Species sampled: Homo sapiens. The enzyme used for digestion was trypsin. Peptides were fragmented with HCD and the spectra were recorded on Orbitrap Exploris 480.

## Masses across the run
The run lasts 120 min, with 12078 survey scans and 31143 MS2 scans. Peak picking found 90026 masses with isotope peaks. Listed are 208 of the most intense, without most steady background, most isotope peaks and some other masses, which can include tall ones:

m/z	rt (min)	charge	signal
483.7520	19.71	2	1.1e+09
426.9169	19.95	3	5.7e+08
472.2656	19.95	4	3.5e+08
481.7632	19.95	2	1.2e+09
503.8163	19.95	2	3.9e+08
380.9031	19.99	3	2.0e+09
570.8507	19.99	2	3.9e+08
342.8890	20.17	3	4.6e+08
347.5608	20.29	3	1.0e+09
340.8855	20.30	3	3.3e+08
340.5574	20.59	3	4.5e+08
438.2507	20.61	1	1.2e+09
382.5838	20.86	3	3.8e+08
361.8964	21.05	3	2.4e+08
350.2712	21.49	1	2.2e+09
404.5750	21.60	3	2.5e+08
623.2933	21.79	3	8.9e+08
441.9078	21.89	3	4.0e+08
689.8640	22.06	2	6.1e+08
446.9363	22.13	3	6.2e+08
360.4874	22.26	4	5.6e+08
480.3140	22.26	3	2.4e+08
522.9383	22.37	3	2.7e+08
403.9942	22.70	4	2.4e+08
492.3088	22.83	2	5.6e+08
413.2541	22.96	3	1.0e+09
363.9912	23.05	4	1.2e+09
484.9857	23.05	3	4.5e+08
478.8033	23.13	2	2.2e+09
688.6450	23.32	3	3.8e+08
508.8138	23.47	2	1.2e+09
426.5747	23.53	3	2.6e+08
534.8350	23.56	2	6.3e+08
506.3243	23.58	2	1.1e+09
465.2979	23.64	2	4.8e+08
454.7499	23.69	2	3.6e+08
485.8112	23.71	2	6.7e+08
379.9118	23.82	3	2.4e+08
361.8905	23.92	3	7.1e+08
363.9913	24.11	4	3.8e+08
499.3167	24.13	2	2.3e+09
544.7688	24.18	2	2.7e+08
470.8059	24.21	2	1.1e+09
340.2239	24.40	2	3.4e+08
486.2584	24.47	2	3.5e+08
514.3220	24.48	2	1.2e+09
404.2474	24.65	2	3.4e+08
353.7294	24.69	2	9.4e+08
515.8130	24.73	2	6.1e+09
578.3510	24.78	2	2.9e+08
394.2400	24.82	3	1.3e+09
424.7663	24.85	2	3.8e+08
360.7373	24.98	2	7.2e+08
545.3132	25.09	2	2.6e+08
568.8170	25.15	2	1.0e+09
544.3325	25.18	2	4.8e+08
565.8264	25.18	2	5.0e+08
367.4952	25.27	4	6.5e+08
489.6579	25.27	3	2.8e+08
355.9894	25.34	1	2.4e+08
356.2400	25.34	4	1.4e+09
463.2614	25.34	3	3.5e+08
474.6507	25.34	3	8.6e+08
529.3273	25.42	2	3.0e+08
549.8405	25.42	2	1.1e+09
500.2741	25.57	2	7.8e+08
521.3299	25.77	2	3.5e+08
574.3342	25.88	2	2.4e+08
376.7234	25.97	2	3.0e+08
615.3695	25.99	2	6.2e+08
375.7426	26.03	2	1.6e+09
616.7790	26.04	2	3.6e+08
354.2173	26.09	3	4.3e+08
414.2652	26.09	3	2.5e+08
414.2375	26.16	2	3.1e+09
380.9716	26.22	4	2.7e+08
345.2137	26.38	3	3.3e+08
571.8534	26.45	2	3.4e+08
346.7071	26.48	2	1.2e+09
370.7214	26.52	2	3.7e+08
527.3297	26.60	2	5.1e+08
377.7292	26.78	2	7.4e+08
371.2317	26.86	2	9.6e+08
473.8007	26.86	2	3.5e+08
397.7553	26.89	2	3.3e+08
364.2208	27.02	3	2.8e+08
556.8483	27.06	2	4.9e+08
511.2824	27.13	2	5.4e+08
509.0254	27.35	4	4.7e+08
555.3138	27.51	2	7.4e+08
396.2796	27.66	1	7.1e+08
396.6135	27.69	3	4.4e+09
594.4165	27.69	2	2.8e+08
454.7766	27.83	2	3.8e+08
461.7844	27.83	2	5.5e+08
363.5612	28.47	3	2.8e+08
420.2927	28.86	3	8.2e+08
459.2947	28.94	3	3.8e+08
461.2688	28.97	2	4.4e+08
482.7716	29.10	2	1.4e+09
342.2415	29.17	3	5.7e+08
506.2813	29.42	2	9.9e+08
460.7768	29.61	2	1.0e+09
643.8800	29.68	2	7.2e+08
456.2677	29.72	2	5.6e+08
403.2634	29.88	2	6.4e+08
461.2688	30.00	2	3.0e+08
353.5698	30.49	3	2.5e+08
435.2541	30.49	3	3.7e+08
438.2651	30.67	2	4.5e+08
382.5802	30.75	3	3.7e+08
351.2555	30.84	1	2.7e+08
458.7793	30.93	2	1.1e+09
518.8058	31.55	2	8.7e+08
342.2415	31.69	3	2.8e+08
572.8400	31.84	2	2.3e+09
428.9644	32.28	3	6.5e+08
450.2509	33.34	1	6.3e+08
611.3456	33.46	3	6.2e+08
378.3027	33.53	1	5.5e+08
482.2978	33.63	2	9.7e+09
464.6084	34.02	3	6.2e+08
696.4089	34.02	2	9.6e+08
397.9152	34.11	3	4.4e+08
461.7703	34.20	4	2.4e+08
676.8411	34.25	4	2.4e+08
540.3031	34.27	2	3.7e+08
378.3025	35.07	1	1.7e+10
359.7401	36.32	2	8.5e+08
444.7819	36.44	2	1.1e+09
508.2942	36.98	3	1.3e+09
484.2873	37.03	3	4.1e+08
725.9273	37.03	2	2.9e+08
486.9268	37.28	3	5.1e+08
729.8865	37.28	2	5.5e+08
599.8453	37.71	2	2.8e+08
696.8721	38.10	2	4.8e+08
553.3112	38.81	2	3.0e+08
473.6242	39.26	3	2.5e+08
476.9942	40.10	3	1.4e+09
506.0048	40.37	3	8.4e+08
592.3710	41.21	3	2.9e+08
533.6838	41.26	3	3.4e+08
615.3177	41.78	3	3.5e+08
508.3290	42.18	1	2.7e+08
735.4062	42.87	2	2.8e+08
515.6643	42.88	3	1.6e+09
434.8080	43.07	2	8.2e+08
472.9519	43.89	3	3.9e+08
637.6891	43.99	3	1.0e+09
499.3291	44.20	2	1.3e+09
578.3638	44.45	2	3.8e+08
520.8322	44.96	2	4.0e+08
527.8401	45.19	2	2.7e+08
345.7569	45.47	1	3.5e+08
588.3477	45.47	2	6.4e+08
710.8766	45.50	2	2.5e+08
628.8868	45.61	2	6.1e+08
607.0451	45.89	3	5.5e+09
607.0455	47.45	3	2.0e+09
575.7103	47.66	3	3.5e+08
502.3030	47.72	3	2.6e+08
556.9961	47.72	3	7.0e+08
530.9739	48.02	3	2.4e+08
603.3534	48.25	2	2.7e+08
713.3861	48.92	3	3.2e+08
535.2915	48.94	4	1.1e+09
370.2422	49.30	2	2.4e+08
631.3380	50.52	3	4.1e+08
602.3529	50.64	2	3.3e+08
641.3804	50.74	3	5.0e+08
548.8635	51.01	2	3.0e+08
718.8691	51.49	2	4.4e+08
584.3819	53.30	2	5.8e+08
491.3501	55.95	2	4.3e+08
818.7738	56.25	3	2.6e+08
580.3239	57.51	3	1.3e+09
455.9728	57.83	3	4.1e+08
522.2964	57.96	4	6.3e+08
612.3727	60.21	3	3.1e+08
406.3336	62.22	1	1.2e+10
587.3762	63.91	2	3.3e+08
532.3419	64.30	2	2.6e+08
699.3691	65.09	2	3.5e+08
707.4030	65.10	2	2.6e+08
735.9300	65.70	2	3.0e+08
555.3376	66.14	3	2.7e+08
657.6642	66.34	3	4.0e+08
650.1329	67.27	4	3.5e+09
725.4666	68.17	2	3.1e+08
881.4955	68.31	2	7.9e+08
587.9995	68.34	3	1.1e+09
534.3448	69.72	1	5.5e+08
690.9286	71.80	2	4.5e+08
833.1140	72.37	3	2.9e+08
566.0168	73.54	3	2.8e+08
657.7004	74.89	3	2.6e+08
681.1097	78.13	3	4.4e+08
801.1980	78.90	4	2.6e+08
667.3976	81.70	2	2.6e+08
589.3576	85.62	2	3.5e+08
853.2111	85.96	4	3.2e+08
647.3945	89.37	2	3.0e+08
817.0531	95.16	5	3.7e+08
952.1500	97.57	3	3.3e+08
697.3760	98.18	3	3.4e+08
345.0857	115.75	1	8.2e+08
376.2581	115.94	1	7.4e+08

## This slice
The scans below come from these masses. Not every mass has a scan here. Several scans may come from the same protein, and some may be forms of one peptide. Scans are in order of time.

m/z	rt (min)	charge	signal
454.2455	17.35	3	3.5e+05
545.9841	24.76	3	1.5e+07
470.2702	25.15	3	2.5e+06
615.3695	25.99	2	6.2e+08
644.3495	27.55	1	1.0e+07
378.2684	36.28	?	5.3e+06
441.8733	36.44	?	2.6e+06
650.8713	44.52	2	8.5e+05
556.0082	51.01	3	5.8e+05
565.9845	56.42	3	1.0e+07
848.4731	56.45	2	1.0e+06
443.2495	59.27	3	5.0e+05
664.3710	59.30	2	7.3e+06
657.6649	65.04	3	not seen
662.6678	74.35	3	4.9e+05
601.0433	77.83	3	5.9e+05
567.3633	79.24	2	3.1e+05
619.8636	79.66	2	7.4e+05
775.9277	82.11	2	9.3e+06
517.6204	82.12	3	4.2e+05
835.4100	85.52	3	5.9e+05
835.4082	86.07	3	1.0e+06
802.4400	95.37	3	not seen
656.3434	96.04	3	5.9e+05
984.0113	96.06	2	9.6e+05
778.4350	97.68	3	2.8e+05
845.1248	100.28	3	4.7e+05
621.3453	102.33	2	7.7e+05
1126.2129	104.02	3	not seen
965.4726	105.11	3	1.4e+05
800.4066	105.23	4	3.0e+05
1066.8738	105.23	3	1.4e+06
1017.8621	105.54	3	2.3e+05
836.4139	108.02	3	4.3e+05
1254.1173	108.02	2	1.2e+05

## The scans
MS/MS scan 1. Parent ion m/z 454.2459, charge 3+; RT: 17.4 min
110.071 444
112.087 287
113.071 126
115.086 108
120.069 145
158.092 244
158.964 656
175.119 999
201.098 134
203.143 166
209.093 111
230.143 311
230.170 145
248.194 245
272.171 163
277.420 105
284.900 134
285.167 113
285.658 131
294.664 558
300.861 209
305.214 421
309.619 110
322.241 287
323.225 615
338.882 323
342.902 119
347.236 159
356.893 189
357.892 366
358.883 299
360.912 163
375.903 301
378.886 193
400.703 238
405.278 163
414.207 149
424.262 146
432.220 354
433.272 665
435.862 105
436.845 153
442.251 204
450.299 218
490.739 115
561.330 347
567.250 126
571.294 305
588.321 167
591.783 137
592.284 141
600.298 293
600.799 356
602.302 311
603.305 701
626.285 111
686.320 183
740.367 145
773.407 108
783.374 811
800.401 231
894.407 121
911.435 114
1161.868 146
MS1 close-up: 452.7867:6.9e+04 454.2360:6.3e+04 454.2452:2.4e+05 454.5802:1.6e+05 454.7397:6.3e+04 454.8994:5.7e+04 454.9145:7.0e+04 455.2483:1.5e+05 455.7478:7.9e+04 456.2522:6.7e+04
Proposed sequence: [+304.2071]-QQPDEQRR (probable, 95%)
Source protein: Heterogeneous nuclear ribonucleoprotein L (HNRNPL, P14866)
Peak annotations:
112.087,immonium R-NH3
158.092,y1-NH3
175.119,y1
230.143,y3²⁺
285.658,y4-H2O²⁺
294.664,y4²⁺
305.214,tag ion
400.703,y6²⁺
405.278,a1
414.207,internal EQR
433.272,b1
442.251,y3-NH3
561.330,b2
571.294,y4-NH3
588.321,y4
626.285,internal PDEQR
686.320,y5-NH3
773.407,b4
783.374,y6-NH3
800.401,y6
911.435,y7-NH3

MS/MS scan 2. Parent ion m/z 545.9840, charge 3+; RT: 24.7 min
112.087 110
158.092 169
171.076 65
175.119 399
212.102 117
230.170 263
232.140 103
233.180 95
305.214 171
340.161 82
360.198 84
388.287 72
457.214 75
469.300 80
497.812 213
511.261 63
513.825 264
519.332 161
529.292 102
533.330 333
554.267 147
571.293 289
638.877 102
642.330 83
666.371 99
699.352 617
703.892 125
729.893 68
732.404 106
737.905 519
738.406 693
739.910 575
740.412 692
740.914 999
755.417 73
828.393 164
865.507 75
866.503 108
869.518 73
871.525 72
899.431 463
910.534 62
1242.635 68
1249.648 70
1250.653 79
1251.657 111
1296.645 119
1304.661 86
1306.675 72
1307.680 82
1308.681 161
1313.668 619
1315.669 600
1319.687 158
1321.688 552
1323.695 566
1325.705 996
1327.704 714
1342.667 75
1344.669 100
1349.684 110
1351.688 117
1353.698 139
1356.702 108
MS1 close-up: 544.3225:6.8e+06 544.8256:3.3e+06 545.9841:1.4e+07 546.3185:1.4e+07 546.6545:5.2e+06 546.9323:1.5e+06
Proposed sequence: [+304.2071]-K[+304.2071]AEGAPNQGR (secure, 99%)
Source protein: Ribosome-binding protein 1 (RRBP1, Q9P2E9)
Peak annotations:
112.087,immonium R-NH3
158.092,y1-NH3
175.119,y1
232.140,y2
305.214,tag ion
340.161,internal PNQ
360.198,y3
457.214,y4-NH3
469.300,b3²⁺
497.812,b4²⁺
533.330,b5²⁺
554.267,y5-NH3
571.293,y5
638.877,b7²⁺
642.330,y6
699.352,y7
828.393,y8
899.431,y9

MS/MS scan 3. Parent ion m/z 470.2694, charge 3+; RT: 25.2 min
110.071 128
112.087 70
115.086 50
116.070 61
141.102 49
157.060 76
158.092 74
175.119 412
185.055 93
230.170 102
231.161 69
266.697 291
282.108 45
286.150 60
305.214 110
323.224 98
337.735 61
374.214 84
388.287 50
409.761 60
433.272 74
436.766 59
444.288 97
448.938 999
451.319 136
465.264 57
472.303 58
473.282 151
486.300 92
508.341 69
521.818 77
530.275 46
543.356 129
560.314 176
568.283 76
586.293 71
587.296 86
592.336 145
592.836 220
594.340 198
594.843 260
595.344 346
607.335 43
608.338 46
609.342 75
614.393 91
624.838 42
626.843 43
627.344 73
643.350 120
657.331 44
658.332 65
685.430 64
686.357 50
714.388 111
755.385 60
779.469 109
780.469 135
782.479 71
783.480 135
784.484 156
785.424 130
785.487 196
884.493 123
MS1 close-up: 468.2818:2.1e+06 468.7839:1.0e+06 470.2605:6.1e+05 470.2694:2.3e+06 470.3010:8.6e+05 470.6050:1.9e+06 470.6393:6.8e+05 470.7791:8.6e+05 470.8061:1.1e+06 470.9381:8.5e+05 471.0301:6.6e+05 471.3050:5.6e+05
Proposed sequence: [+304.2071]-RVAAM[+15.9949]SVAQR (favoured, 70%)
Source protein: ATP-dependent RNA helicase DHX15 (DHX15, O43143), if the peptide is right
Peak annotations:
112.087,immonium R-NH3
158.092,y1-NH3
175.119,y1
231.161,b1²⁺
286.150,y2-NH3
305.214,tag ion
374.214,y3
448.938,prec-CH4SO³⁺
473.282,y4
543.356,b2-NH3
560.314,y5
614.393,b3-NH3
643.350,y6-CH4SO
685.430,b4-NH3
714.388,y7-CH4SO
785.424,y8-CH4SO
884.493,y9-CH4SO

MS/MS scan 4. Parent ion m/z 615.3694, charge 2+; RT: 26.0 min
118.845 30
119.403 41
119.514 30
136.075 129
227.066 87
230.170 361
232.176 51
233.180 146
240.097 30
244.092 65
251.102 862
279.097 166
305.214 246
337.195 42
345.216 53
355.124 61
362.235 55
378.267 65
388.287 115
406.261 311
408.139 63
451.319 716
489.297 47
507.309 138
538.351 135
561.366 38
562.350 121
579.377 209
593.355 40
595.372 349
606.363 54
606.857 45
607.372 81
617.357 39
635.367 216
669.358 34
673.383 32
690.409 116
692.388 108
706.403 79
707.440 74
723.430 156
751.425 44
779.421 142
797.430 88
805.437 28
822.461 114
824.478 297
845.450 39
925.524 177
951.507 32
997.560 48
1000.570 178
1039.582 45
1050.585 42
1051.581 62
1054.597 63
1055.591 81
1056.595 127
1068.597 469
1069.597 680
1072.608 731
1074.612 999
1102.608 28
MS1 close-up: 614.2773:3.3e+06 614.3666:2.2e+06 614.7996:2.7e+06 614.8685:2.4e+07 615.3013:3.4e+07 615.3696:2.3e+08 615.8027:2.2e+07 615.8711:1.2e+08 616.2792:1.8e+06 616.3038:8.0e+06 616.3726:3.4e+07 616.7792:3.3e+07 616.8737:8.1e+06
Proposed sequence: unidentified

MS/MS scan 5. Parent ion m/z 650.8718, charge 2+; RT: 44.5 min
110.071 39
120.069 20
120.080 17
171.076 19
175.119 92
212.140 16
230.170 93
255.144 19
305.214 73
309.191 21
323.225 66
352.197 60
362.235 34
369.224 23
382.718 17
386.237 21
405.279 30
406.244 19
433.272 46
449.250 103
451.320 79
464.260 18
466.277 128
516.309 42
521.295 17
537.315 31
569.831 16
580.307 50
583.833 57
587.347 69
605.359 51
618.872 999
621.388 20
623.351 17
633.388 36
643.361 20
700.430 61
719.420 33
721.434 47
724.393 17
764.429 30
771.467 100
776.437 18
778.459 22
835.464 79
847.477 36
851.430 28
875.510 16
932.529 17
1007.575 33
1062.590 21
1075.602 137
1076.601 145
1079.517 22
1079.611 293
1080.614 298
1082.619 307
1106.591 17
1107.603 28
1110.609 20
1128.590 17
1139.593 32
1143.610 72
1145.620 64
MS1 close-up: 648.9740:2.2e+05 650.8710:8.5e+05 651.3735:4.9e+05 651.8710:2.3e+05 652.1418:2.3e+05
Proposed sequence: [+304.2071]-GAM[+15.9949]ALAPPPR (secure, 99%)
Source protein: Growth/differentiation factor 10 (GDF10, P55107)
Peak annotations:
175.119,y1
255.144,y2-NH3
305.214,tag ion
352.197,y3-NH3
362.235,b1
369.224,y3
405.279,a2
433.272,b2
449.250,y4-NH3
466.277,y4
516.309,b3-CH4SO
537.315,y5
580.307,b3
587.347,b4-CH4SO
618.872,prec-CH4SO²⁺
700.430,b5-CH4SO
721.434,y7
764.429,b5
771.467,b6-CH4SO
835.464,b6
875.510,y9-CH4SO

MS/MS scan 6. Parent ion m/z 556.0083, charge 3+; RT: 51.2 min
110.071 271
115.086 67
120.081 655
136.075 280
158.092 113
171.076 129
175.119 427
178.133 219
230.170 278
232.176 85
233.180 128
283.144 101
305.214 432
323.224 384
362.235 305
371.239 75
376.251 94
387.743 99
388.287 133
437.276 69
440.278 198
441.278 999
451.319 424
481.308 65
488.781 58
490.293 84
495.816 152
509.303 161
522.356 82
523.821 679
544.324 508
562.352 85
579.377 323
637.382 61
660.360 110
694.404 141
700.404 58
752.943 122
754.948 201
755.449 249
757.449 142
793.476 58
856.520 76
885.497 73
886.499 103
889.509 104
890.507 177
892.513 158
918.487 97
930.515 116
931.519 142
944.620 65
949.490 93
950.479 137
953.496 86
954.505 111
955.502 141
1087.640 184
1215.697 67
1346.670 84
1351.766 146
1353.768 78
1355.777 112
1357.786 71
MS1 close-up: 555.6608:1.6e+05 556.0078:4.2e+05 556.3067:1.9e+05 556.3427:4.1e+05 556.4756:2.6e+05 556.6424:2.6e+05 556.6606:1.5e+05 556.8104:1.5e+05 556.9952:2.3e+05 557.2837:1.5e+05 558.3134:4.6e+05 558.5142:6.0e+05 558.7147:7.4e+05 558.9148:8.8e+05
Proposed sequence: [+304.2071]-ARLEVVDQK[+304.2071] (secure, 99%)
Source protein: Growth/differentiation factor 10 (GDF10, P55107)
Peak annotations:
305.214,tag ion
323.224,b3²⁺
376.251,b1
387.743,b4²⁺
437.276,b5²⁺
451.319,y1
544.324,b7²⁺
562.352,y2-NH3
579.377,y2
694.404,y3
757.449,b4-NH3
793.476,y4
856.520,b5-NH3
1087.640,b7
1215.697,b8

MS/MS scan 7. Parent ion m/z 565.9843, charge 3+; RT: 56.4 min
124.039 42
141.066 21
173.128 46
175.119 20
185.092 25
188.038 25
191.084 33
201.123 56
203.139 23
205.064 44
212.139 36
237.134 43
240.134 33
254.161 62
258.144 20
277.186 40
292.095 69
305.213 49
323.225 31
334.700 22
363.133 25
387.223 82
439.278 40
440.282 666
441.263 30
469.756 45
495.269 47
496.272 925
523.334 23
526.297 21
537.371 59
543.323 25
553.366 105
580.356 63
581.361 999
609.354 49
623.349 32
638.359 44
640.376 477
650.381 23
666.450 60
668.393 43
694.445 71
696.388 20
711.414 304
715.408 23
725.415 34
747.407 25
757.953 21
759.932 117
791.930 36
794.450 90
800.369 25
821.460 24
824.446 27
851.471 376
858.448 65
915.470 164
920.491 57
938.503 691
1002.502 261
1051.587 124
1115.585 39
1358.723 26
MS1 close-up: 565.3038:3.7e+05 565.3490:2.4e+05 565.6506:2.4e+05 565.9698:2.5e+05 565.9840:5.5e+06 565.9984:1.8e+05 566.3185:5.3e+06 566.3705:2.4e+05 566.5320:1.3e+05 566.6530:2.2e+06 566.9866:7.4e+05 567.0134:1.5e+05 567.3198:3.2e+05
Proposed sequence: [+304.2071]-IYISGM[+15.9949]APRPSLA (secure, 99%)
Source protein: Vitronectin (VTN, P04004)
Peak annotations:
203.139,y2
240.134,internal ISG-H2O
258.144,internal ISG
292.095,internal SGM[+15.9949]
305.213,tag ion
363.133,internal SGM[+15.9949]A
387.223,y4
526.297,y5-NH3
543.323,y5
553.366,a2
581.361,b2
623.349,y6-NH3
640.376,y6
666.450,a3
694.445,b3
711.414,y7
747.407,b11²⁺
794.450,y8-CH4SO
851.471,y9-CH4SO
858.448,y8
915.470,y9
938.503,y10-CH4SO
1002.502,y10
1051.587,y11-CH4SO
1115.585,y11

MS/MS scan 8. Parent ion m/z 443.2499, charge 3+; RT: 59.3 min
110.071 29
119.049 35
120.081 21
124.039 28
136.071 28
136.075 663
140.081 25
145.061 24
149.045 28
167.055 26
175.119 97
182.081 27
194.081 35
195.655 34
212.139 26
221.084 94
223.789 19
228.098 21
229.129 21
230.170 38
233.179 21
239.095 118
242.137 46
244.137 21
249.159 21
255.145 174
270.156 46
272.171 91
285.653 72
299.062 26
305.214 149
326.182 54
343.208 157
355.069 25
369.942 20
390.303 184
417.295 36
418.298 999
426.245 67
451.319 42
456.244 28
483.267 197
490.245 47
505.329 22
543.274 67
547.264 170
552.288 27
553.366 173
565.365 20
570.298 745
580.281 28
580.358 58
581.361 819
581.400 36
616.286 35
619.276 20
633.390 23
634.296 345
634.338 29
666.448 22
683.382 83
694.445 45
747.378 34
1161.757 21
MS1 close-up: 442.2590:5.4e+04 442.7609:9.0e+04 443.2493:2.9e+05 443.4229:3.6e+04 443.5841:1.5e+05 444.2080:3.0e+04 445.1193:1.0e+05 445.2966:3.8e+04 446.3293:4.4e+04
Relative to scan 7, the neutral mass is about 368.20 Da lighter. Shared peaks include that scan's b2 and b3. Shifted by that mass: scan 7's y5 to 175.119 (y1 here), y6 to 272.171 (y2 here), y7 to 343.208 (y3 here), y8 to 490.245 (y4 here), y9 to 547.264 (y5 here).
Proposed sequence: [+304.2071]-IYISGM[+15.9949]APR (secure, 99%)
Source protein: Vitronectin (VTN, P04004)
Peak annotations:
136.075,immonium Y
145.061,internal SG
175.119,y1
255.145,y2-NH3
272.171,y2
305.214,tag ion
326.182,y3-NH3
343.208,y3
390.303,a1
418.298,b1
426.245,y4-CH4SO
483.267,y5-CH4SO
490.245,y4
547.264,y5
553.366,a2
570.298,y6-CH4SO
581.361,b2
616.286,y6-H2O
634.296,y6
666.448,a3
683.382,y7-CH4SO
694.445,b3
747.378,y7

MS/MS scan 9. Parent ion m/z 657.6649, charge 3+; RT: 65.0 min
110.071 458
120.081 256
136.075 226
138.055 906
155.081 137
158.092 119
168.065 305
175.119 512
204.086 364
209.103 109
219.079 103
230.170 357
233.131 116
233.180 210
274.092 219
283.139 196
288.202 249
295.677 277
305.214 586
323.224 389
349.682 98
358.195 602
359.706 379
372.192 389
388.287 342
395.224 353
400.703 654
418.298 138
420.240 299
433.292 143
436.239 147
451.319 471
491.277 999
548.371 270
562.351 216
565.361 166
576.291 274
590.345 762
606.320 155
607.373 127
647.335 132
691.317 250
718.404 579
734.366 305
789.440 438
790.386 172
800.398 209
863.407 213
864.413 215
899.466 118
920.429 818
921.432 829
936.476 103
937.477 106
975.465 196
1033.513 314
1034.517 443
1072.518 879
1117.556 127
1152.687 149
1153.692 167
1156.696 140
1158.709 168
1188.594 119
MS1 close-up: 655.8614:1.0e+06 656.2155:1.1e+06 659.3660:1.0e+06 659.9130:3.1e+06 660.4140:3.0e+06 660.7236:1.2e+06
Proposed sequence: [+304.2071]-DWHGVPGQVDAAMAGR (secure, 99%)
Source protein: Vitronectin (VTN, P04004)
Peak annotations:
110.071,immonium H
158.092,y1-NH3
175.119,y1
283.139,internal PGQ
305.214,tag ion
372.192,b3²⁺
400.703,b4²⁺
420.240,b1
576.291,y6
606.320,b2
691.317,y7
790.386,y8
800.398,b4
899.466,b5
975.465,y10
1072.518,y11

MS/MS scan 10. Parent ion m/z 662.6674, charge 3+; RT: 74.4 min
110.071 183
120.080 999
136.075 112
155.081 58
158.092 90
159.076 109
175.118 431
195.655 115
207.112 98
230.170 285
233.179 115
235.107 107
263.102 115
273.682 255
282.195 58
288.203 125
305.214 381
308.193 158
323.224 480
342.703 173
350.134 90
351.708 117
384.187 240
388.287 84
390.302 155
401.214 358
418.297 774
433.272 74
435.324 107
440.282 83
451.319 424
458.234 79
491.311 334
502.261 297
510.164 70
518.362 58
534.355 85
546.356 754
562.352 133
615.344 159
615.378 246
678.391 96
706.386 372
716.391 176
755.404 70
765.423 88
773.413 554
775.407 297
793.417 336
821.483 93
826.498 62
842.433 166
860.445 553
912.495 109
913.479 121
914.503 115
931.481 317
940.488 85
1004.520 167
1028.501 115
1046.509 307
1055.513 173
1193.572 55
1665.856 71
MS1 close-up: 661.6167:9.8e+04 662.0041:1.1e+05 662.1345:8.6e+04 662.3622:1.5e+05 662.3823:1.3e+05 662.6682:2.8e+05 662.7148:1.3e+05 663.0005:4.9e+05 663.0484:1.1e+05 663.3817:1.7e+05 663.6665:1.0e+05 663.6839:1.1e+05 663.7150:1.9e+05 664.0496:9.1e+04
Proposed sequence: [+304.2071]-IQC[+57.0215]SFDASGTLTPER (secure, 99%)
Source protein: Olfactomedin-like protein 3 (OLFML3, Q9NRN5)
Peak annotations:
120.080,immonium F
158.092,y1-NH3
159.076,internal AS
175.118,y1
207.112,internal SF-CO
235.107,internal SF
263.102,internal FD
305.214,tag ion
350.134,internal SFD
384.187,y3-NH3
390.302,a1
401.214,y3
418.297,b1
502.261,y4
510.164,internal C[+57.0215]SFD
518.362,a2
546.356,b2
615.344,y5
678.391,a3
706.386,b3
716.391,y6
755.404,y7-H2O
765.423,a4
773.413,y7
775.407,b4-H2O
793.417,b4
842.433,y8-H2O
860.445,y8
912.495,a5
913.479,y9-H2O
931.481,y9
940.488,b5
1028.501,y10-H2O
1046.509,y10
1055.513,b6
1193.572,y11

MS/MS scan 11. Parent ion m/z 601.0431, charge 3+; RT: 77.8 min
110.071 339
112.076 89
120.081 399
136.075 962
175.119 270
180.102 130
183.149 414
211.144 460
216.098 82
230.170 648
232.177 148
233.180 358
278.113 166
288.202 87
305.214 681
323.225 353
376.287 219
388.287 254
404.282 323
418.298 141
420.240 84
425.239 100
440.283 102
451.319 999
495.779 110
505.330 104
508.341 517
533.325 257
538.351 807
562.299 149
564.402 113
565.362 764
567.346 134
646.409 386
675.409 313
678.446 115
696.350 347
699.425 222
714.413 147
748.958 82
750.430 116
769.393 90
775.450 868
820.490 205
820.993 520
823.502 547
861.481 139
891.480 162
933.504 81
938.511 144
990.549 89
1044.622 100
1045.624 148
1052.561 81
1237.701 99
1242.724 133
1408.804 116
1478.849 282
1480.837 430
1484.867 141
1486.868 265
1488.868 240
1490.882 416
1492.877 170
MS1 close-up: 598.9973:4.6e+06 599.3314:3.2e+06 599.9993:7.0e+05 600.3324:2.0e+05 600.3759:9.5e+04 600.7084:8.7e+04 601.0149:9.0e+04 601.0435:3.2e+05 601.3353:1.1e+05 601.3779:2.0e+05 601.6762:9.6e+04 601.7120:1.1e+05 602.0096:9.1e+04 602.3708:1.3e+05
Proposed sequence: [+304.2071]-VYFFK[+304.2071]GK[+304.2071] (secure, 99%)
Source protein: Vitronectin (VTN, P04004) (or a close relative)
Peak annotations:
120.081,immonium F
136.075,immonium Y
305.214,tag ion
376.287,a1
404.282,b1
451.319,y1
508.341,y2
567.346,b2
699.425,y6²⁺
714.413,b3
861.481,b4

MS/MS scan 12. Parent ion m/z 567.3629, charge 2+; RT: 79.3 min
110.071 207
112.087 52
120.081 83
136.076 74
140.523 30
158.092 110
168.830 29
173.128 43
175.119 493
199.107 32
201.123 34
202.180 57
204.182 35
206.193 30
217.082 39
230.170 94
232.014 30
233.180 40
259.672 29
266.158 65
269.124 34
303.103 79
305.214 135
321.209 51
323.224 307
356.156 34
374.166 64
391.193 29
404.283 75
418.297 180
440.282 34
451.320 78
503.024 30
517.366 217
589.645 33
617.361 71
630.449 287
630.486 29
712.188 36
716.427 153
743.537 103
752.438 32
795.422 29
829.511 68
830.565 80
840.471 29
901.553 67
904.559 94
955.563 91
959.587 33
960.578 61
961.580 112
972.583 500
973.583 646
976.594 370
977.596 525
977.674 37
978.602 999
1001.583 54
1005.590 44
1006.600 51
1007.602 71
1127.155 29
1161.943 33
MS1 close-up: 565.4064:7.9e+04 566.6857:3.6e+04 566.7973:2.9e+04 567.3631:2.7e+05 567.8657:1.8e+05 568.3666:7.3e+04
Proposed sequence: [+304.2071]-LVLLSER (probable, 95%)
Source protein: Epididymis-specific alpha-mannosidase (MAN2B2, Q9Y2E5)
Peak annotations:
112.087,immonium R-NH3
158.092,y1-NH3
175.119,y1
305.214,tag ion
374.166,y3-NH3
391.193,y3
418.297,b1
517.366,b2
617.361,y5
630.449,b3
716.427,y6
743.537,b4
830.565,b5

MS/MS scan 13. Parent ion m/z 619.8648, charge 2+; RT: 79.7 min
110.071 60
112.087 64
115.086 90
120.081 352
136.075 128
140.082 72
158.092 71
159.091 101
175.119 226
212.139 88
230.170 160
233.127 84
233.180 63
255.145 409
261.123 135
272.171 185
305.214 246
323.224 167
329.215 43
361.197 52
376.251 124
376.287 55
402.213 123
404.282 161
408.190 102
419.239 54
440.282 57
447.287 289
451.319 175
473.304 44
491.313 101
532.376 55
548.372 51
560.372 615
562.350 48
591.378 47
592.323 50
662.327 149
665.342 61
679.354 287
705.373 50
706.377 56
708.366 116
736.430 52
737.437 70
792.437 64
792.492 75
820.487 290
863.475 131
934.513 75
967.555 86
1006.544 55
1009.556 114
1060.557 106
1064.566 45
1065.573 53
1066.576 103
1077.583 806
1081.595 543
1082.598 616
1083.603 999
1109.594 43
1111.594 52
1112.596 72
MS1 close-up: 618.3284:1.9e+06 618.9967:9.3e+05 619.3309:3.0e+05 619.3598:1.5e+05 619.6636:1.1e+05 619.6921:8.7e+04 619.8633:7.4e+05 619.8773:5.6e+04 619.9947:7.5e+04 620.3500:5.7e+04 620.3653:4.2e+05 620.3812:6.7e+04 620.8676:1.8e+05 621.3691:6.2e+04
Proposed sequence: [+304.2071]-AALPYFPR (secure, 99%)
Source protein: Olfactomedin-like protein 3 (OLFML3, Q9NRN5)
Peak annotations:
112.087,immonium R-NH3
120.081,immonium F
136.075,immonium Y
158.092,y1-NH3
175.119,y1
255.145,y2-NH3
272.171,y2
305.214,tag ion
376.251,b1
402.213,y3-NH3
408.190,internal PYF
419.239,y3
447.287,b2
532.376,a3
560.372,b3
662.327,y5-NH3
679.354,y5
792.437,y6
792.492,a5
820.487,b5
863.475,y7
967.555,b6

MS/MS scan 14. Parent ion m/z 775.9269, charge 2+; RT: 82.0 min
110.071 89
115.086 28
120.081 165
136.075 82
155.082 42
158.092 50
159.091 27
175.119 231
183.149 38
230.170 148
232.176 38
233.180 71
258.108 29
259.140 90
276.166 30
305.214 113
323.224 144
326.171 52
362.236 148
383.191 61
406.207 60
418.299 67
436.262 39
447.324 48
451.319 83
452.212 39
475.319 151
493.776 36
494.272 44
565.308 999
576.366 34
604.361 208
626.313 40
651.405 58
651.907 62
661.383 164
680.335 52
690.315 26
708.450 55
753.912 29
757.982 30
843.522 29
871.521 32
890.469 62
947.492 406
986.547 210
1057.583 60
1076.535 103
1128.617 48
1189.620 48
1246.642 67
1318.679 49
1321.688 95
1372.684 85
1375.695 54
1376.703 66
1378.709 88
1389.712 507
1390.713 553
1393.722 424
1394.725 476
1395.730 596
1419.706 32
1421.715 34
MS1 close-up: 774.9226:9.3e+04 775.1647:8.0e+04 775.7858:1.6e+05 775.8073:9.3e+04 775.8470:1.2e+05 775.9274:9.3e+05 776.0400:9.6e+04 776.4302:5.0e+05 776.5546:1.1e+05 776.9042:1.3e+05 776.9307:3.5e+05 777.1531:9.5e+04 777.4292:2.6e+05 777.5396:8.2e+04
Proposed sequence: [+304.2071]-GIEGPIDAAFTR (secure, 99%)
Source protein: Vitronectin (VTN, P04004)
Peak annotations:
120.081,immonium F
155.082,internal GP
158.092,y1-NH3
175.119,y1
258.108,internal DAA
259.140,y2-NH3
276.166,y2
305.214,tag ion
326.171,internal PID
362.236,b1
383.191,internal GPID
406.207,y3-NH3
447.324,a2
475.319,b2
494.272,y4
565.308,y5
576.366,a3
604.361,b3
661.383,b4
680.335,y6
843.522,a6
871.521,b6
890.469,y8
947.492,y9
986.547,b7
1057.583,b8
1076.535,y10
1128.617,b9
1189.620,y11

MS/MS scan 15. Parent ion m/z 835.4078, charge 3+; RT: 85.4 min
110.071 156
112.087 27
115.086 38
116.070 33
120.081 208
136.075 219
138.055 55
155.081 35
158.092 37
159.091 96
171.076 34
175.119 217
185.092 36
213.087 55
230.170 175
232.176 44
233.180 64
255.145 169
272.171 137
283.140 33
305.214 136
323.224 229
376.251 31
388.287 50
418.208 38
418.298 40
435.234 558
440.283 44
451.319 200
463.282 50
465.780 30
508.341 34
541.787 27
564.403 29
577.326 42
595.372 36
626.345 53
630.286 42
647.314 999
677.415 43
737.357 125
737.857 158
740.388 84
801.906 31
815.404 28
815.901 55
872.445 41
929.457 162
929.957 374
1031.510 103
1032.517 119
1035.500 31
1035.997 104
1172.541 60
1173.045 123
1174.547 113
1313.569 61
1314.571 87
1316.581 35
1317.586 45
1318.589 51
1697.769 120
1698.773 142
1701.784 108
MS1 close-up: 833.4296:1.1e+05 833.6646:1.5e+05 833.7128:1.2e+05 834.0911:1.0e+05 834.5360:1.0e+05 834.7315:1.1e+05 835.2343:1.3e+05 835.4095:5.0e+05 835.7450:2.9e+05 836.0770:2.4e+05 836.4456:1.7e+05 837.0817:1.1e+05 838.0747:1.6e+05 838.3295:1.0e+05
Proposed sequence: [+304.2071]-GSQYWRFEDGVLDPDYPR (secure, 99%)
Source protein: Vitronectin (VTN, P04004)
Peak annotations:
112.087,immonium R-NH3
120.081,immonium F
136.075,immonium Y
158.092,y1-NH3
159.091,immonium W
175.119,y1
185.092,internal DP-CO
213.087,internal DP
255.145,y2-NH3
272.171,y2
305.214,tag ion
418.208,y3-NH3
435.234,y3
541.787,b6²⁺
577.326,b3
630.286,y5-NH3
647.314,y5
737.357,b9²⁺
737.857,b9²⁺ 13C
740.388,b4
815.404,b11²⁺
929.457,b13²⁺
1031.510,y9
1032.517,y9 13C
1035.500,b15²⁺

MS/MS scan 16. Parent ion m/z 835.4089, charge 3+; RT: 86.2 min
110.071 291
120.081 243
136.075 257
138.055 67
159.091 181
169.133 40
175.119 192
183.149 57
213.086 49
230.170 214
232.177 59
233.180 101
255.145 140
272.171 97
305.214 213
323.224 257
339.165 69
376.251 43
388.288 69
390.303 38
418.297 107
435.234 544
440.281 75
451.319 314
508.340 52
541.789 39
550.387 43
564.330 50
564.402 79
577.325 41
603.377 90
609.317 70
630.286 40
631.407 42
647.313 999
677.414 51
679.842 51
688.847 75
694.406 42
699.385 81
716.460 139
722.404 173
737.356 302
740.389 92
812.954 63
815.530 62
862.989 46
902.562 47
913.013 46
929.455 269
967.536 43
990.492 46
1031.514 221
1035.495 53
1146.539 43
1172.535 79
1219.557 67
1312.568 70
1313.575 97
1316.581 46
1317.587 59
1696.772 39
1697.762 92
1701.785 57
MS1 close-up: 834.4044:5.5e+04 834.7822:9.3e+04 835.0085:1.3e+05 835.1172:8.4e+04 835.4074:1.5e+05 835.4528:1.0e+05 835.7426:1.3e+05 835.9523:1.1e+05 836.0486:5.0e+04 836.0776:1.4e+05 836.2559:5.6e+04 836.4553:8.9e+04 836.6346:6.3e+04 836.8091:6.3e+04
Same precursor as scan 15. Shared peaks include that scan's b9²⁺, b13²⁺, b15²⁺, y1, y2, y3, y5 and y9.
Proposed sequence: [+304.2071]-GSQYWRFEDGVLDPDYPR (secure, 99%)
Source protein: Vitronectin (VTN, P04004)
Peak annotations:
120.081,immonium F
136.075,immonium Y
159.091,immonium W
175.119,y1
213.086,internal DP
255.145,y2-NH3
272.171,y2
305.214,tag ion
435.234,y3
541.789,b6²⁺
577.325,b3
630.286,y5-NH3
647.313,y5
679.842,b8²⁺
737.356,b9²⁺
740.389,b4
929.455,b13²⁺
1031.514,y9
1035.495,b15²⁺
1146.539,y10

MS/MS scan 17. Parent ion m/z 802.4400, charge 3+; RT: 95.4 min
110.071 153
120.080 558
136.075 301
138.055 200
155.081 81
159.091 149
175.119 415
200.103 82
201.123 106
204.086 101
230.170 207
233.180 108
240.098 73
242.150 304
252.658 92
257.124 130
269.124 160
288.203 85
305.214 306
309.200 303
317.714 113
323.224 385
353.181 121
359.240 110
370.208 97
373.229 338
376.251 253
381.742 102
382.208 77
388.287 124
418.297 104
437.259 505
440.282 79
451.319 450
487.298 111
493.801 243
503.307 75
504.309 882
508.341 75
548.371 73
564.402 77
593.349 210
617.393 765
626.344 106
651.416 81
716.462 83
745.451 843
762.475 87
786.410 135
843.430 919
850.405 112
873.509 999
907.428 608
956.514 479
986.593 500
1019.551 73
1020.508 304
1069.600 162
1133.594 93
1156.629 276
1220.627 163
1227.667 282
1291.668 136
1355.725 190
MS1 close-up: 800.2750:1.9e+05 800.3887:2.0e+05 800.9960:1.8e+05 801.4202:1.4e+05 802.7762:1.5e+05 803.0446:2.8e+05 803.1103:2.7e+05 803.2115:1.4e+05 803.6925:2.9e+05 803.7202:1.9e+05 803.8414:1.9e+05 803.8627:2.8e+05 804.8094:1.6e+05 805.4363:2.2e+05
Proposed sequence: [+304.2071]-AQLQQIQASLLGSM[+15.9949]EQALR (secure, 99%)
Source protein: Hexokinase-3 (HK3, P52790)
Peak annotations:
175.119,y1
200.103,internal QA
201.123,internal SL
242.150,internal QL
257.124,internal QQ
288.203,y2
305.214,tag ion
359.240,y3
370.208,internal QLQ
376.251,b1
487.298,y4
504.309,b2
617.393,b3
745.451,b4
786.410,y7-CH4SO
843.430,y8-CH4SO
850.405,y7
873.509,b5
907.428,y8
956.514,y9-CH4SO
986.593,b6
1020.508,y9
1069.600,y10-CH4SO
1133.594,y10
1156.629,y11-CH4SO
1220.627,y11
1227.667,y12-CH4SO
1291.668,y12
1355.725,y13-CH4SO

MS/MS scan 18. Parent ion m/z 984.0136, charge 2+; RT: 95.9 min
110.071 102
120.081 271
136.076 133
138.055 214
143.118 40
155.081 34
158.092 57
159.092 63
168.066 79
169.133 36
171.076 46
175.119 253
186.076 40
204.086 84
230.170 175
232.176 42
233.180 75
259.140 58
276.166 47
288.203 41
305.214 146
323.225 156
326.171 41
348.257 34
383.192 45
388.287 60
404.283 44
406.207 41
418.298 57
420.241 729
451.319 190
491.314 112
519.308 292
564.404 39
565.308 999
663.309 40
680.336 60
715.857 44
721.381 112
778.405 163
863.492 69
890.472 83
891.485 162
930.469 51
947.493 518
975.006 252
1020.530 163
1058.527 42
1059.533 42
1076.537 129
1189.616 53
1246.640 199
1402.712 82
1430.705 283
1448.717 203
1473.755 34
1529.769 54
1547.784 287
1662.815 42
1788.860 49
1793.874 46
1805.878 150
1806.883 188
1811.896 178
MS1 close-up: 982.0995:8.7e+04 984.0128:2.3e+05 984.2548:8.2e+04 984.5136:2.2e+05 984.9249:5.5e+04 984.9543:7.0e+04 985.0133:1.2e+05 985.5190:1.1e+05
Compared with scan 14, the neutral mass is about 416.17 Da heavier. Shared peaks include that scan's y1, y2, y5, y6, y8, y9, y10 and y11. Moved by the same mass: scan 14's b1 to 778.405 (b4 here), b2 to 891.485 (b5 here), b3 to 1020.530 (b6 here), b7 to 1402.712 (b10 here), b8 to 1473.755 (b11 here).
Proposed sequence: [+304.2071]-DVW[+15.9949]GIEGPIDAAFTR (probable, 90%)
Source protein: Vitronectin (VTN, P04004)
Peak annotations:
120.081,immonium F
155.081,internal GP
158.092,y1-NH3
159.092,immonium W
175.119,y1
259.140,y2-NH3
276.166,y2
305.214,tag ion
326.171,internal PID
383.192,internal GPID
406.207,y3-NH3
420.241,b1
491.314,a2
519.308,b2
565.308,y5
663.309,y6-NH3
680.336,y6
715.857,y13-H2O²⁺
721.381,b3
778.405,b4
863.492,a5
890.472,y8
891.485,b5
930.469,y9-NH3
947.493,y9
975.006,prec-H2O²⁺
1020.530,b6
1058.527,y10-H2O
1059.533,b7-H2O
1076.537,y10
1189.616,y11
1246.640,y12
1402.712,b10
1430.705,y13-H2O
1448.717,y13
1473.755,b11
1529.769,y14-H2O
1547.784,y14

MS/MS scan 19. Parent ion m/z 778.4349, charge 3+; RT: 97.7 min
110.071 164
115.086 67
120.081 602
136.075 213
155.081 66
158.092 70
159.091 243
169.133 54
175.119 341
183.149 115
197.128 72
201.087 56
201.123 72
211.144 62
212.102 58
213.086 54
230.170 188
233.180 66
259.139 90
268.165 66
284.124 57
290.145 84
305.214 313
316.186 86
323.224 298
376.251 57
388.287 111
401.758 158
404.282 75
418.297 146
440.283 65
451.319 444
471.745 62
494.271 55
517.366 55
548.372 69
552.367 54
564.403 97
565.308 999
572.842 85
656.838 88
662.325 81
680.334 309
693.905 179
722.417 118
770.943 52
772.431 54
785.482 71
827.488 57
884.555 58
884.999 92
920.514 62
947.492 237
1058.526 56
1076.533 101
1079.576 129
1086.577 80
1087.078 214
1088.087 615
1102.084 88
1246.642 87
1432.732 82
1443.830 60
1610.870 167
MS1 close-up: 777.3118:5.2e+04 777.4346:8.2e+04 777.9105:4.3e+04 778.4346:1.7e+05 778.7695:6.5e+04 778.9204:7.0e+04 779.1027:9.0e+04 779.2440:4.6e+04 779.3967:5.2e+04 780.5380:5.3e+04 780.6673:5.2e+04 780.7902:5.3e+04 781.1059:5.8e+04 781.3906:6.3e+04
Against scan 14, the neutral mass is about 782.44 Da heavier. Recurring here: that scan's y1, y4, y5, y6, y9 and y10. Shifted by that mass: that scan's b4 to 1443.830 (b10 here).
Proposed sequence: [+304.2071]-LIRDVWGIEGPIDAAFTR (secure, 99%)
Source protein: Vitronectin (VTN, P04004)
Peak annotations:
120.081,immonium F
155.081,internal GP
158.092,y1-NH3
159.091,immonium W
175.119,y1
183.149,internal PI-CO
211.144,internal PI
259.139,y2-NH3
268.165,internal GPI
284.124,internal EGP
305.214,tag ion
401.758,b4²⁺
418.297,b1
494.271,y4
565.308,y5
572.842,b7²⁺
662.325,y6-H2O
680.334,y6
693.905,b9²⁺
722.417,b10²⁺
770.943,b11²⁺
772.431,prec-H2O³⁺
785.482,b4-NH3
827.488,b12²⁺
884.555,b5-NH3
884.999,b13²⁺
920.514,b14²⁺
947.492,y9
1058.526,y10-H2O
1076.533,y10
1246.642,y12
1443.830,b10

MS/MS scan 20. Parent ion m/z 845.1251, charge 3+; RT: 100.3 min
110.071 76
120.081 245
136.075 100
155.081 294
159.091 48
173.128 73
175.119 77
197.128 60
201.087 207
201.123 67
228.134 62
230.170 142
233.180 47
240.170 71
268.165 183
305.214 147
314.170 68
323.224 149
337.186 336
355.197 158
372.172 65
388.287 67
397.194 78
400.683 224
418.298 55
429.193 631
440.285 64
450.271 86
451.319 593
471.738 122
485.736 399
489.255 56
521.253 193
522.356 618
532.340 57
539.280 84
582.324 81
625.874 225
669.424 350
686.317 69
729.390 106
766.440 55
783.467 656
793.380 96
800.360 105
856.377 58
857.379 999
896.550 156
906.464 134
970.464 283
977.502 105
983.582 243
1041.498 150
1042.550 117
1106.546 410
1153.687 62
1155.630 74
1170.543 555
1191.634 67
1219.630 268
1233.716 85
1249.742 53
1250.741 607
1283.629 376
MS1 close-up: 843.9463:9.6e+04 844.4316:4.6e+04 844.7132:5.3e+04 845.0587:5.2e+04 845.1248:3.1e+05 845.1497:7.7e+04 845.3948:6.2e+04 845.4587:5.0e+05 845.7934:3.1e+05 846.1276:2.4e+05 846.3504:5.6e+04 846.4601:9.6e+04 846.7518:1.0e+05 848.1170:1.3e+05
Proposed sequence: [+304.2071]-SM[+15.9949]M[+15.9949]GGGLAEIPGLSINFAK[+304.2071] (secure, 99%)
Source protein: Peroxisomal multifunctional enzyme type 2 (HSD17B4, P51659)
Peak annotations:
120.081,immonium F
155.081,internal PG
173.128,internal LS-CO
201.087,internal AE
201.123,internal LS
228.134,internal IN
268.165,internal IPG
305.214,tag ion
314.170,internal LAE
355.197,internal PGLS
451.319,y1
522.356,y2
539.280,b2
582.324,internal PGLSIN
625.874,y9²⁺
669.424,y3
686.317,b3
766.440,y4-NH3
783.467,y4
793.380,b6-CH4SO
800.360,b5
857.379,b6
896.550,y5
906.464,b7-CH4SO
970.464,b7
977.502,b8-CH4SO
983.582,y6
1041.498,b8
1106.546,b9-CH4SO
1153.687,y8
1170.543,b9
1219.630,b10-CH4SO
1233.716,y9-NH3
1250.741,y9
1283.629,b10

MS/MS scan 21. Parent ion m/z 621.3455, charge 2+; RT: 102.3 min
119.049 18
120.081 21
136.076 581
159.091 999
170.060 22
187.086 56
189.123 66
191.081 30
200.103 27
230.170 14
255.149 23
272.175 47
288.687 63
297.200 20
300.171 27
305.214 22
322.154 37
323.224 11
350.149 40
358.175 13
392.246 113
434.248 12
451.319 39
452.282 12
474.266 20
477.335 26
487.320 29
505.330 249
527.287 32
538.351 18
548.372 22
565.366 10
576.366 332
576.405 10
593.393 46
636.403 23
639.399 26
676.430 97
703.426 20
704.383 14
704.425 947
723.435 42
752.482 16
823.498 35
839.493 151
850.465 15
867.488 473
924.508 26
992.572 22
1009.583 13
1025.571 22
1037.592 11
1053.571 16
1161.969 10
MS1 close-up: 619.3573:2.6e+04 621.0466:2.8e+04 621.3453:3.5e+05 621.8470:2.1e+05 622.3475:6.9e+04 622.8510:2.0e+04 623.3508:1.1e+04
Proposed sequence: [+304.2071]-SIAQYWLG (secure, 99%)
Source protein: Vitronectin (VTN, P04004)
Peak annotations:
136.076,immonium Y
159.091,immonium W
189.123,y2
200.103,internal AQ
272.175,internal WL-CO
300.171,internal WL
305.214,tag ion
322.154,internal YW-CO
350.149,internal YW
392.246,b1
477.335,a2
487.320,b2-H2O
505.330,b2
548.372,a3
576.366,b3
676.430,a4
704.425,b4
839.493,a5
850.465,b5-NH3
867.488,b5
1025.571,a6
1053.571,b6

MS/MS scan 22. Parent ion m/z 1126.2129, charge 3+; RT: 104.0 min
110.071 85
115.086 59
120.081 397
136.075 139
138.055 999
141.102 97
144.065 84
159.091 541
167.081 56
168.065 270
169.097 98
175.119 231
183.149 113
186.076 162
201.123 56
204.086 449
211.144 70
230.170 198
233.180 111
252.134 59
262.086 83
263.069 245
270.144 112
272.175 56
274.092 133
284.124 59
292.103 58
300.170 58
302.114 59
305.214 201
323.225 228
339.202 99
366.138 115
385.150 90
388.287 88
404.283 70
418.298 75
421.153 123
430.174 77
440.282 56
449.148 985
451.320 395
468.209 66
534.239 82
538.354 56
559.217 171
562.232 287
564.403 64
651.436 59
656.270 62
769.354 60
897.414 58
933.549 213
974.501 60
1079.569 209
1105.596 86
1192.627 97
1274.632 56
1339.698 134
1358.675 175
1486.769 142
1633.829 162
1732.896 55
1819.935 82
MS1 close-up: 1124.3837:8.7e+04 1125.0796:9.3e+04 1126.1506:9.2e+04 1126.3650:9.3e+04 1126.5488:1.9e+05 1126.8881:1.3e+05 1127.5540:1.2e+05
Proposed sequence: M[+15.9949]DWLVPATC[+57.0215]EPIQSVFFFSGDK[+304.2071]YYR (probable, 95%)
Source protein: Vitronectin (VTN, P04004)
Peak annotations:
120.081,immonium F
136.075,immonium Y
141.102,internal PA-CO
159.091,immonium W
169.097,internal PA
175.119,y1
183.149,internal PI-CO
211.144,internal PI
252.134,internal PAT-H2O
262.086,internal TC[+57.0215]
263.069,b2
270.144,internal PAT
272.175,internal WL-CO
300.170,internal WL
302.114,internal DW
305.214,tag ion
339.202,internal PIQ
385.150,b3-CH4SO
421.153,a3
430.174,internal PATC[+57.0215]
449.148,b3
534.239,a4
559.217,internal PATC[+57.0215]E
562.232,b4
656.270,internal PATC[+57.0215]EP
933.549,y4
974.501,y13²⁺
1079.569,y15²⁺
1105.596,y6
1192.627,y7
1274.632,y18²⁺
1339.698,y8
1358.675,y20²⁺
1486.769,y9
1633.829,y10
1732.896,y11
1819.935,y12

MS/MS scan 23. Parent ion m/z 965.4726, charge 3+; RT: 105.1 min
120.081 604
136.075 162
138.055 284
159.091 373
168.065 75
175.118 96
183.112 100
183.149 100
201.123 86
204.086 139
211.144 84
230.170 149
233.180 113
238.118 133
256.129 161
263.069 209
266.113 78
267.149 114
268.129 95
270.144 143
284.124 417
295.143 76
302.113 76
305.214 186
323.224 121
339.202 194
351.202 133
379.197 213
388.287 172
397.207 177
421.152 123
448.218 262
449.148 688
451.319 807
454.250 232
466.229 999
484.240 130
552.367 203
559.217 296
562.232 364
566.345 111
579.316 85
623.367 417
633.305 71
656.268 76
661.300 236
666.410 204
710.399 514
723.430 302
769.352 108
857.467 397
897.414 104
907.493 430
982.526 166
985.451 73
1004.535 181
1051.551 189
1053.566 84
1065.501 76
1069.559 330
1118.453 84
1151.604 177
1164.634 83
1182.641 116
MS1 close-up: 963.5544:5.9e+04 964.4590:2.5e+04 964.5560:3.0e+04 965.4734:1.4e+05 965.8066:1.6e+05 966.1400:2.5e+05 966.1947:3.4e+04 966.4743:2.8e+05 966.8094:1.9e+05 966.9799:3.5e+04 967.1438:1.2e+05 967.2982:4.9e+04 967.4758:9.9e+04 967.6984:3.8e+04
Relative to scan 22, this peptide measures about 482.22 Da lighter. Recurring here: scan 22's b2, b3 and b4. Moved by the same mass: that scan's y4 to 451.319 (y1 here), y6 to 623.367 (y3 here), y7 to 710.399 (y4 here), y8 to 857.467 (y5 here), y9 to 1004.535 (y6 here).
Proposed sequence: M[+15.9949]DWLVPATC[+57.0215]EPIQSVFFFSGDK[+304.2071] (probable, 95%)
Source protein: Vitronectin (VTN, P04004)
Peak annotations:
120.081,immonium F
159.091,immonium W
263.069,b2
270.144,internal PAT
305.214,tag ion
339.202,internal PIQ
421.152,a3
449.148,b3
451.319,y1
559.217,internal PATC[+57.0215]E
562.232,b4
566.345,y2
623.367,y3
633.305,a5
656.268,internal PATC[+57.0215]EP
661.300,b5
710.399,y4
857.467,y5
1004.535,y6
1151.604,y7

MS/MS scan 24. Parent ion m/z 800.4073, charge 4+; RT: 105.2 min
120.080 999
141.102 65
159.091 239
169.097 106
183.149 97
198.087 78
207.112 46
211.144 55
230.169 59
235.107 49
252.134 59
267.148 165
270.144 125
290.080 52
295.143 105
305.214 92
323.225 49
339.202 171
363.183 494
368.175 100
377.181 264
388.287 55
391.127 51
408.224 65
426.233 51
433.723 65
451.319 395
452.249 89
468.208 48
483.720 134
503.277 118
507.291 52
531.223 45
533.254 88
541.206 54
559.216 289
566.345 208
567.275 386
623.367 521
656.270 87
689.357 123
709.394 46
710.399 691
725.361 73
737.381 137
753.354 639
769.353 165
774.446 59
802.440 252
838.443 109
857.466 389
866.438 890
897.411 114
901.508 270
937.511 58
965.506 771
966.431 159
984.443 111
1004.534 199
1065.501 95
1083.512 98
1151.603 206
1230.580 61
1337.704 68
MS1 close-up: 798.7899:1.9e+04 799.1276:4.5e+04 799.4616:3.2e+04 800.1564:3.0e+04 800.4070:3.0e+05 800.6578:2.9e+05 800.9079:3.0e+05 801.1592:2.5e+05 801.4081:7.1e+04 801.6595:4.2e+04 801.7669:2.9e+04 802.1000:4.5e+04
Compared with scan 23, the neutral mass is about 304.20 Da heavier. The peaks in common include scan 23's y1, y2, y3, y4, y5, y6 and y7. Shifted by that mass: that scan's b2 to 567.275, b3 to 753.354, b4 to 866.438, b5 to 965.506.
Proposed sequence: [+304.2071]-M[+15.9949]DWLVPATC[+57.0215]EPIQSVFFFSGDK[+304.2071] (secure, 99%)
Source protein: Vitronectin (VTN, P04004)
Peak annotations:
120.080,immonium F
141.102,internal PA-CO
159.091,immonium W
169.097,internal PA
183.149,internal PI-CO
207.112,internal FS-CO
211.144,internal PI
235.107,internal FS
252.134,internal PAT-H2O
267.148,internal FF-CO
270.144,internal PAT
290.080,internal C[+57.0215]E
295.143,internal FF
305.214,tag ion
339.202,internal PIQ
391.127,internal TC[+57.0215]E
426.233,internal PIQS
451.319,y1
452.249,b1
503.277,b2-CH4SO
559.216,internal PATC[+57.0215]E
566.345,y2
567.275,b2
623.367,y3
656.270,internal PATC[+57.0215]EP
689.357,b3-CH4SO
710.399,y4
725.361,a3
753.354,b3
802.440,b4-CH4SO
838.443,a4
857.466,y5
866.438,b4
901.508,b5-CH4SO
937.511,a5
965.506,b5
1004.534,y6
1151.603,y7
1337.704,y9

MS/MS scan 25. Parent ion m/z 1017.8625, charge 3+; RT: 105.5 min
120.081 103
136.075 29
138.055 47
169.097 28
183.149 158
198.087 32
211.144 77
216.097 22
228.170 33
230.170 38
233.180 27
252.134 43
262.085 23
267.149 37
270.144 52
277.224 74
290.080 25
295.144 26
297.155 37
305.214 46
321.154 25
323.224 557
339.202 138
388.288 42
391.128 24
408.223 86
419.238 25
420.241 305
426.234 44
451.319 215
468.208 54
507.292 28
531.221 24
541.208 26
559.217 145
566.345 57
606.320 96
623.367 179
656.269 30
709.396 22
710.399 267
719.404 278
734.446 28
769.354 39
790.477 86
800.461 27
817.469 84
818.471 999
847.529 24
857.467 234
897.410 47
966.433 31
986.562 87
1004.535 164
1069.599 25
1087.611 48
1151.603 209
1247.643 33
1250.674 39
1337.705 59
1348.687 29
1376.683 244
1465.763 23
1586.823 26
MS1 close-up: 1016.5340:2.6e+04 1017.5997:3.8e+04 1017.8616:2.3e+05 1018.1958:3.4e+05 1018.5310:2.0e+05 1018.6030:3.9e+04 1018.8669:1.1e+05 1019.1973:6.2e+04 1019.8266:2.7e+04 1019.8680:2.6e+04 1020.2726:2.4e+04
Against scan 24, this peptide measures about 147.03 Da lighter. Recurring here: that scan's y1, y2, y3, y4, y5, y6, y7 and y9. Moved by the same mass: that scan's b2 to 420.241 (b1 here), b3 to 606.320 (b2 here), b4 to 719.404 (b3 here), b5 to 818.471 (b4 here).
Proposed sequence: [+304.2071]-DWLVPATC[+57.0215]EPIQSVFFFSGDK[+304.2071] (secure, 99%)
Source protein: Vitronectin (VTN, P04004)
Peak annotations:
120.081,immonium F
169.097,internal PA
183.149,internal PI-CO
198.087,internal QS-H2O
211.144,internal PI
216.097,internal QS
252.134,internal PAT-H2O
262.085,internal TC[+57.0215]
267.149,internal FF-CO
270.144,internal PAT
290.080,internal C[+57.0215]E
295.144,internal FF
305.214,tag ion
339.202,internal PIQ
391.128,internal TC[+57.0215]E
420.241,b1
426.234,internal PIQS
451.319,y1
559.217,internal PATC[+57.0215]E
566.345,y2
606.320,b2
623.367,y3
656.269,internal PATC[+57.0215]EP
710.399,y4
719.404,b3
790.477,a4
800.461,b4-H2O
818.471,b4
857.467,y5
986.562,b6
1004.535,y6
1069.599,b7-H2O
1087.611,b7
1151.603,y7
1247.643,b8
1250.674,y8
1337.705,y9
1348.687,a9
1376.683,b9
1465.763,y10
1586.823,b11

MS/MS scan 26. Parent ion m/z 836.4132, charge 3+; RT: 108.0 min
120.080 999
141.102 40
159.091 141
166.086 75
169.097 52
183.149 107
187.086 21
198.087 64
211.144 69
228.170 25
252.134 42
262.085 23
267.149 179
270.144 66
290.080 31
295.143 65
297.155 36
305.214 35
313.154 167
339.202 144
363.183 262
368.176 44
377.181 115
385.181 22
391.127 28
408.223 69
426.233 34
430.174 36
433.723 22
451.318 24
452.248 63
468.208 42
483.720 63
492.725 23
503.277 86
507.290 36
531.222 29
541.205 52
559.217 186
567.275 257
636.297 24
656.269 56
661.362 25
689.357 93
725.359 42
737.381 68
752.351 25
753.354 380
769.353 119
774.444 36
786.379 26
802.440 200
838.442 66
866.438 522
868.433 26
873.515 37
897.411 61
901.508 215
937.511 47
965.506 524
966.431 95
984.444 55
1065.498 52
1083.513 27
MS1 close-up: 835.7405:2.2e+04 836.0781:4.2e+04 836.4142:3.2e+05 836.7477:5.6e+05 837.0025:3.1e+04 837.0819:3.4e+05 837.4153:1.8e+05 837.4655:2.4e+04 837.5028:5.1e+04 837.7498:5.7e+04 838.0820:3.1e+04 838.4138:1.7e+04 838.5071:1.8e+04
Relative to scan 24, this peptide measures about 691.38 Da lighter. Shared peaks include scan 24's b1, b2, b3, b4 and b5. Shifted by that mass: that scan's y5 to 166.086 (y1 here), y6 to 313.154 (y2 here).
Proposed sequence: [+304.2071]-M[+15.9949]DWLVPATC[+57.0215]EPIQSVFFF (probable, 90%)
Source protein: Vitronectin (VTN, P04004)
Peak annotations:
120.080,immonium F
141.102,internal PA-CO
159.091,immonium W
166.086,y1
169.097,internal PA
183.149,internal PI-CO
211.144,internal PI
252.134,internal PAT-H2O
262.085,internal TC[+57.0215]
270.144,internal PAT
290.080,internal C[+57.0215]E
295.143,y2-H2O
305.214,tag ion
313.154,y2
339.202,internal PIQ
391.127,internal TC[+57.0215]E
426.233,internal PIQS
430.174,internal PATC[+57.0215]
452.248,b1
503.277,b2-CH4SO
559.217,internal PATC[+57.0215]E
567.275,b2
656.269,internal PATC[+57.0215]EP
689.357,b3-CH4SO
725.359,a3
753.354,b3
802.440,b4-CH4SO
838.442,a4
866.438,b4
901.508,b5-CH4SO
937.511,a5
965.506,b5

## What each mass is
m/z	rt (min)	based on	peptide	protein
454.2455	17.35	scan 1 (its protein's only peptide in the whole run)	[+304.2071]-QQPDEQRR	HNRNPL (rests on one peptide)
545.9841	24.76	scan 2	[+304.2071]-K[+304.2071]AEGAPNQGR	RRBP1
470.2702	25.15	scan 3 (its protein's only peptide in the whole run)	[+304.2071]-RVAAM[+15.9949]SVAQR (uncertain)	DHX15, if the peptide is right (rests on one peptide)
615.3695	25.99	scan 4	unlabelled	-
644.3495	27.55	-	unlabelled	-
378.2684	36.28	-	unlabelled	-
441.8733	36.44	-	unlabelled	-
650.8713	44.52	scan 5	[+304.2071]-GAM[+15.9949]ALAPPPR	GDF10
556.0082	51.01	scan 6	[+304.2071]-ARLEVVDQK[+304.2071]	GDF10
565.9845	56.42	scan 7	[+304.2071]-IYISGM[+15.9949]APRPSLA	VTN
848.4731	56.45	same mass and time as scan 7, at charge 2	[+304.2071]-IYISGM[+15.9949]APRPSLA	VTN
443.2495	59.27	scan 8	[+304.2071]-IYISGM[+15.9949]APR	VTN
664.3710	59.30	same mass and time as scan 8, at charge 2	[+304.2071]-IYISGM[+15.9949]APR	VTN
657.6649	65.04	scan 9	[+304.2071]-DWHGVPGQVDAAMAGR	VTN
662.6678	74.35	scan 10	[+304.2071]-IQC[+57.0215]SFDASGTLTPER	OLFML3
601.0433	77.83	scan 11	[+304.2071]-VYFFK[+304.2071]GK[+304.2071]	VTN (or a close relative)
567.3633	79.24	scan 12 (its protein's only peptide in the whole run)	[+304.2071]-LVLLSER	MAN2B2 (rests on one peptide)
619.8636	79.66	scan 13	[+304.2071]-AALPYFPR	OLFML3
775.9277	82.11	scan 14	[+304.2071]-GIEGPIDAAFTR	VTN
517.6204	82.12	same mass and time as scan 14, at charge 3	[+304.2071]-GIEGPIDAAFTR	VTN
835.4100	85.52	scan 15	[+304.2071]-GSQYWRFEDGVLDPDYPR	VTN
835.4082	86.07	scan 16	[+304.2071]-GSQYWRFEDGVLDPDYPR	VTN
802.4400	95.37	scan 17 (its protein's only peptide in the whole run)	[+304.2071]-AQLQQIQASLLGSM[+15.9949]EQALR	HK3 (rests on one peptide)
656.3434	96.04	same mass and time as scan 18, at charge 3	[+304.2071]-DVW[+15.9949]GIEGPIDAAFTR	VTN
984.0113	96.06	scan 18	[+304.2071]-DVW[+15.9949]GIEGPIDAAFTR	VTN
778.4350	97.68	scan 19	[+304.2071]-LIRDVWGIEGPIDAAFTR	VTN
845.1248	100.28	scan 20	[+304.2071]-SM[+15.9949]M[+15.9949]GGGLAEIPGLSINFAK[+304.2071]	HSD17B4
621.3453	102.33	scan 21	[+304.2071]-SIAQYWLG	VTN
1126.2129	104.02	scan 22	M[+15.9949]DWLVPATC[+57.0215]EPIQSVFFFSGDK[+304.2071]YYR	VTN
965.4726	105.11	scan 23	M[+15.9949]DWLVPATC[+57.0215]EPIQSVFFFSGDK[+304.2071]	VTN
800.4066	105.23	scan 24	[+304.2071]-M[+15.9949]DWLVPATC[+57.0215]EPIQSVFFFSGDK[+304.2071]	VTN
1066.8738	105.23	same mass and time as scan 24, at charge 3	[+304.2071]-M[+15.9949]DWLVPATC[+57.0215]EPIQSVFFFSGDK[+304.2071]	VTN
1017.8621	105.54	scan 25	[+304.2071]-DWLVPATC[+57.0215]EPIQSVFFFSGDK[+304.2071]	VTN
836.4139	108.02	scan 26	[+304.2071]-M[+15.9949]DWLVPATC[+57.0215]EPIQSVFFF	VTN
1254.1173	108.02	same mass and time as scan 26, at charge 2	[+304.2071]-M[+15.9949]DWLVPATC[+57.0215]EPIQSVFFF	VTN

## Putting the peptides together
- Scans 5 and 6: 2 peptides of Growth/differentiation factor 10 (GDF10, P55107). These scans cover residues 104-112 and 189-198 of its 478 residues.
- Scans 7, 8, 9, 11, 14, 15, 16, 18, 19, 21, 22, 23, 24, 25 and 26: 13 peptides of Vitronectin (VTN, P04004). These scans cover residues 195-212, 224-241, 271-277, 338-366, 422-446 and 464-471 of its 478 residues. 1 of the peptides could also come from a close relative.
- Scans 10 and 13: 2 peptides of Olfactomedin-like protein 3 (OLFML3, Q9NRN5). These scans cover residues 345-367 of its 406 residues.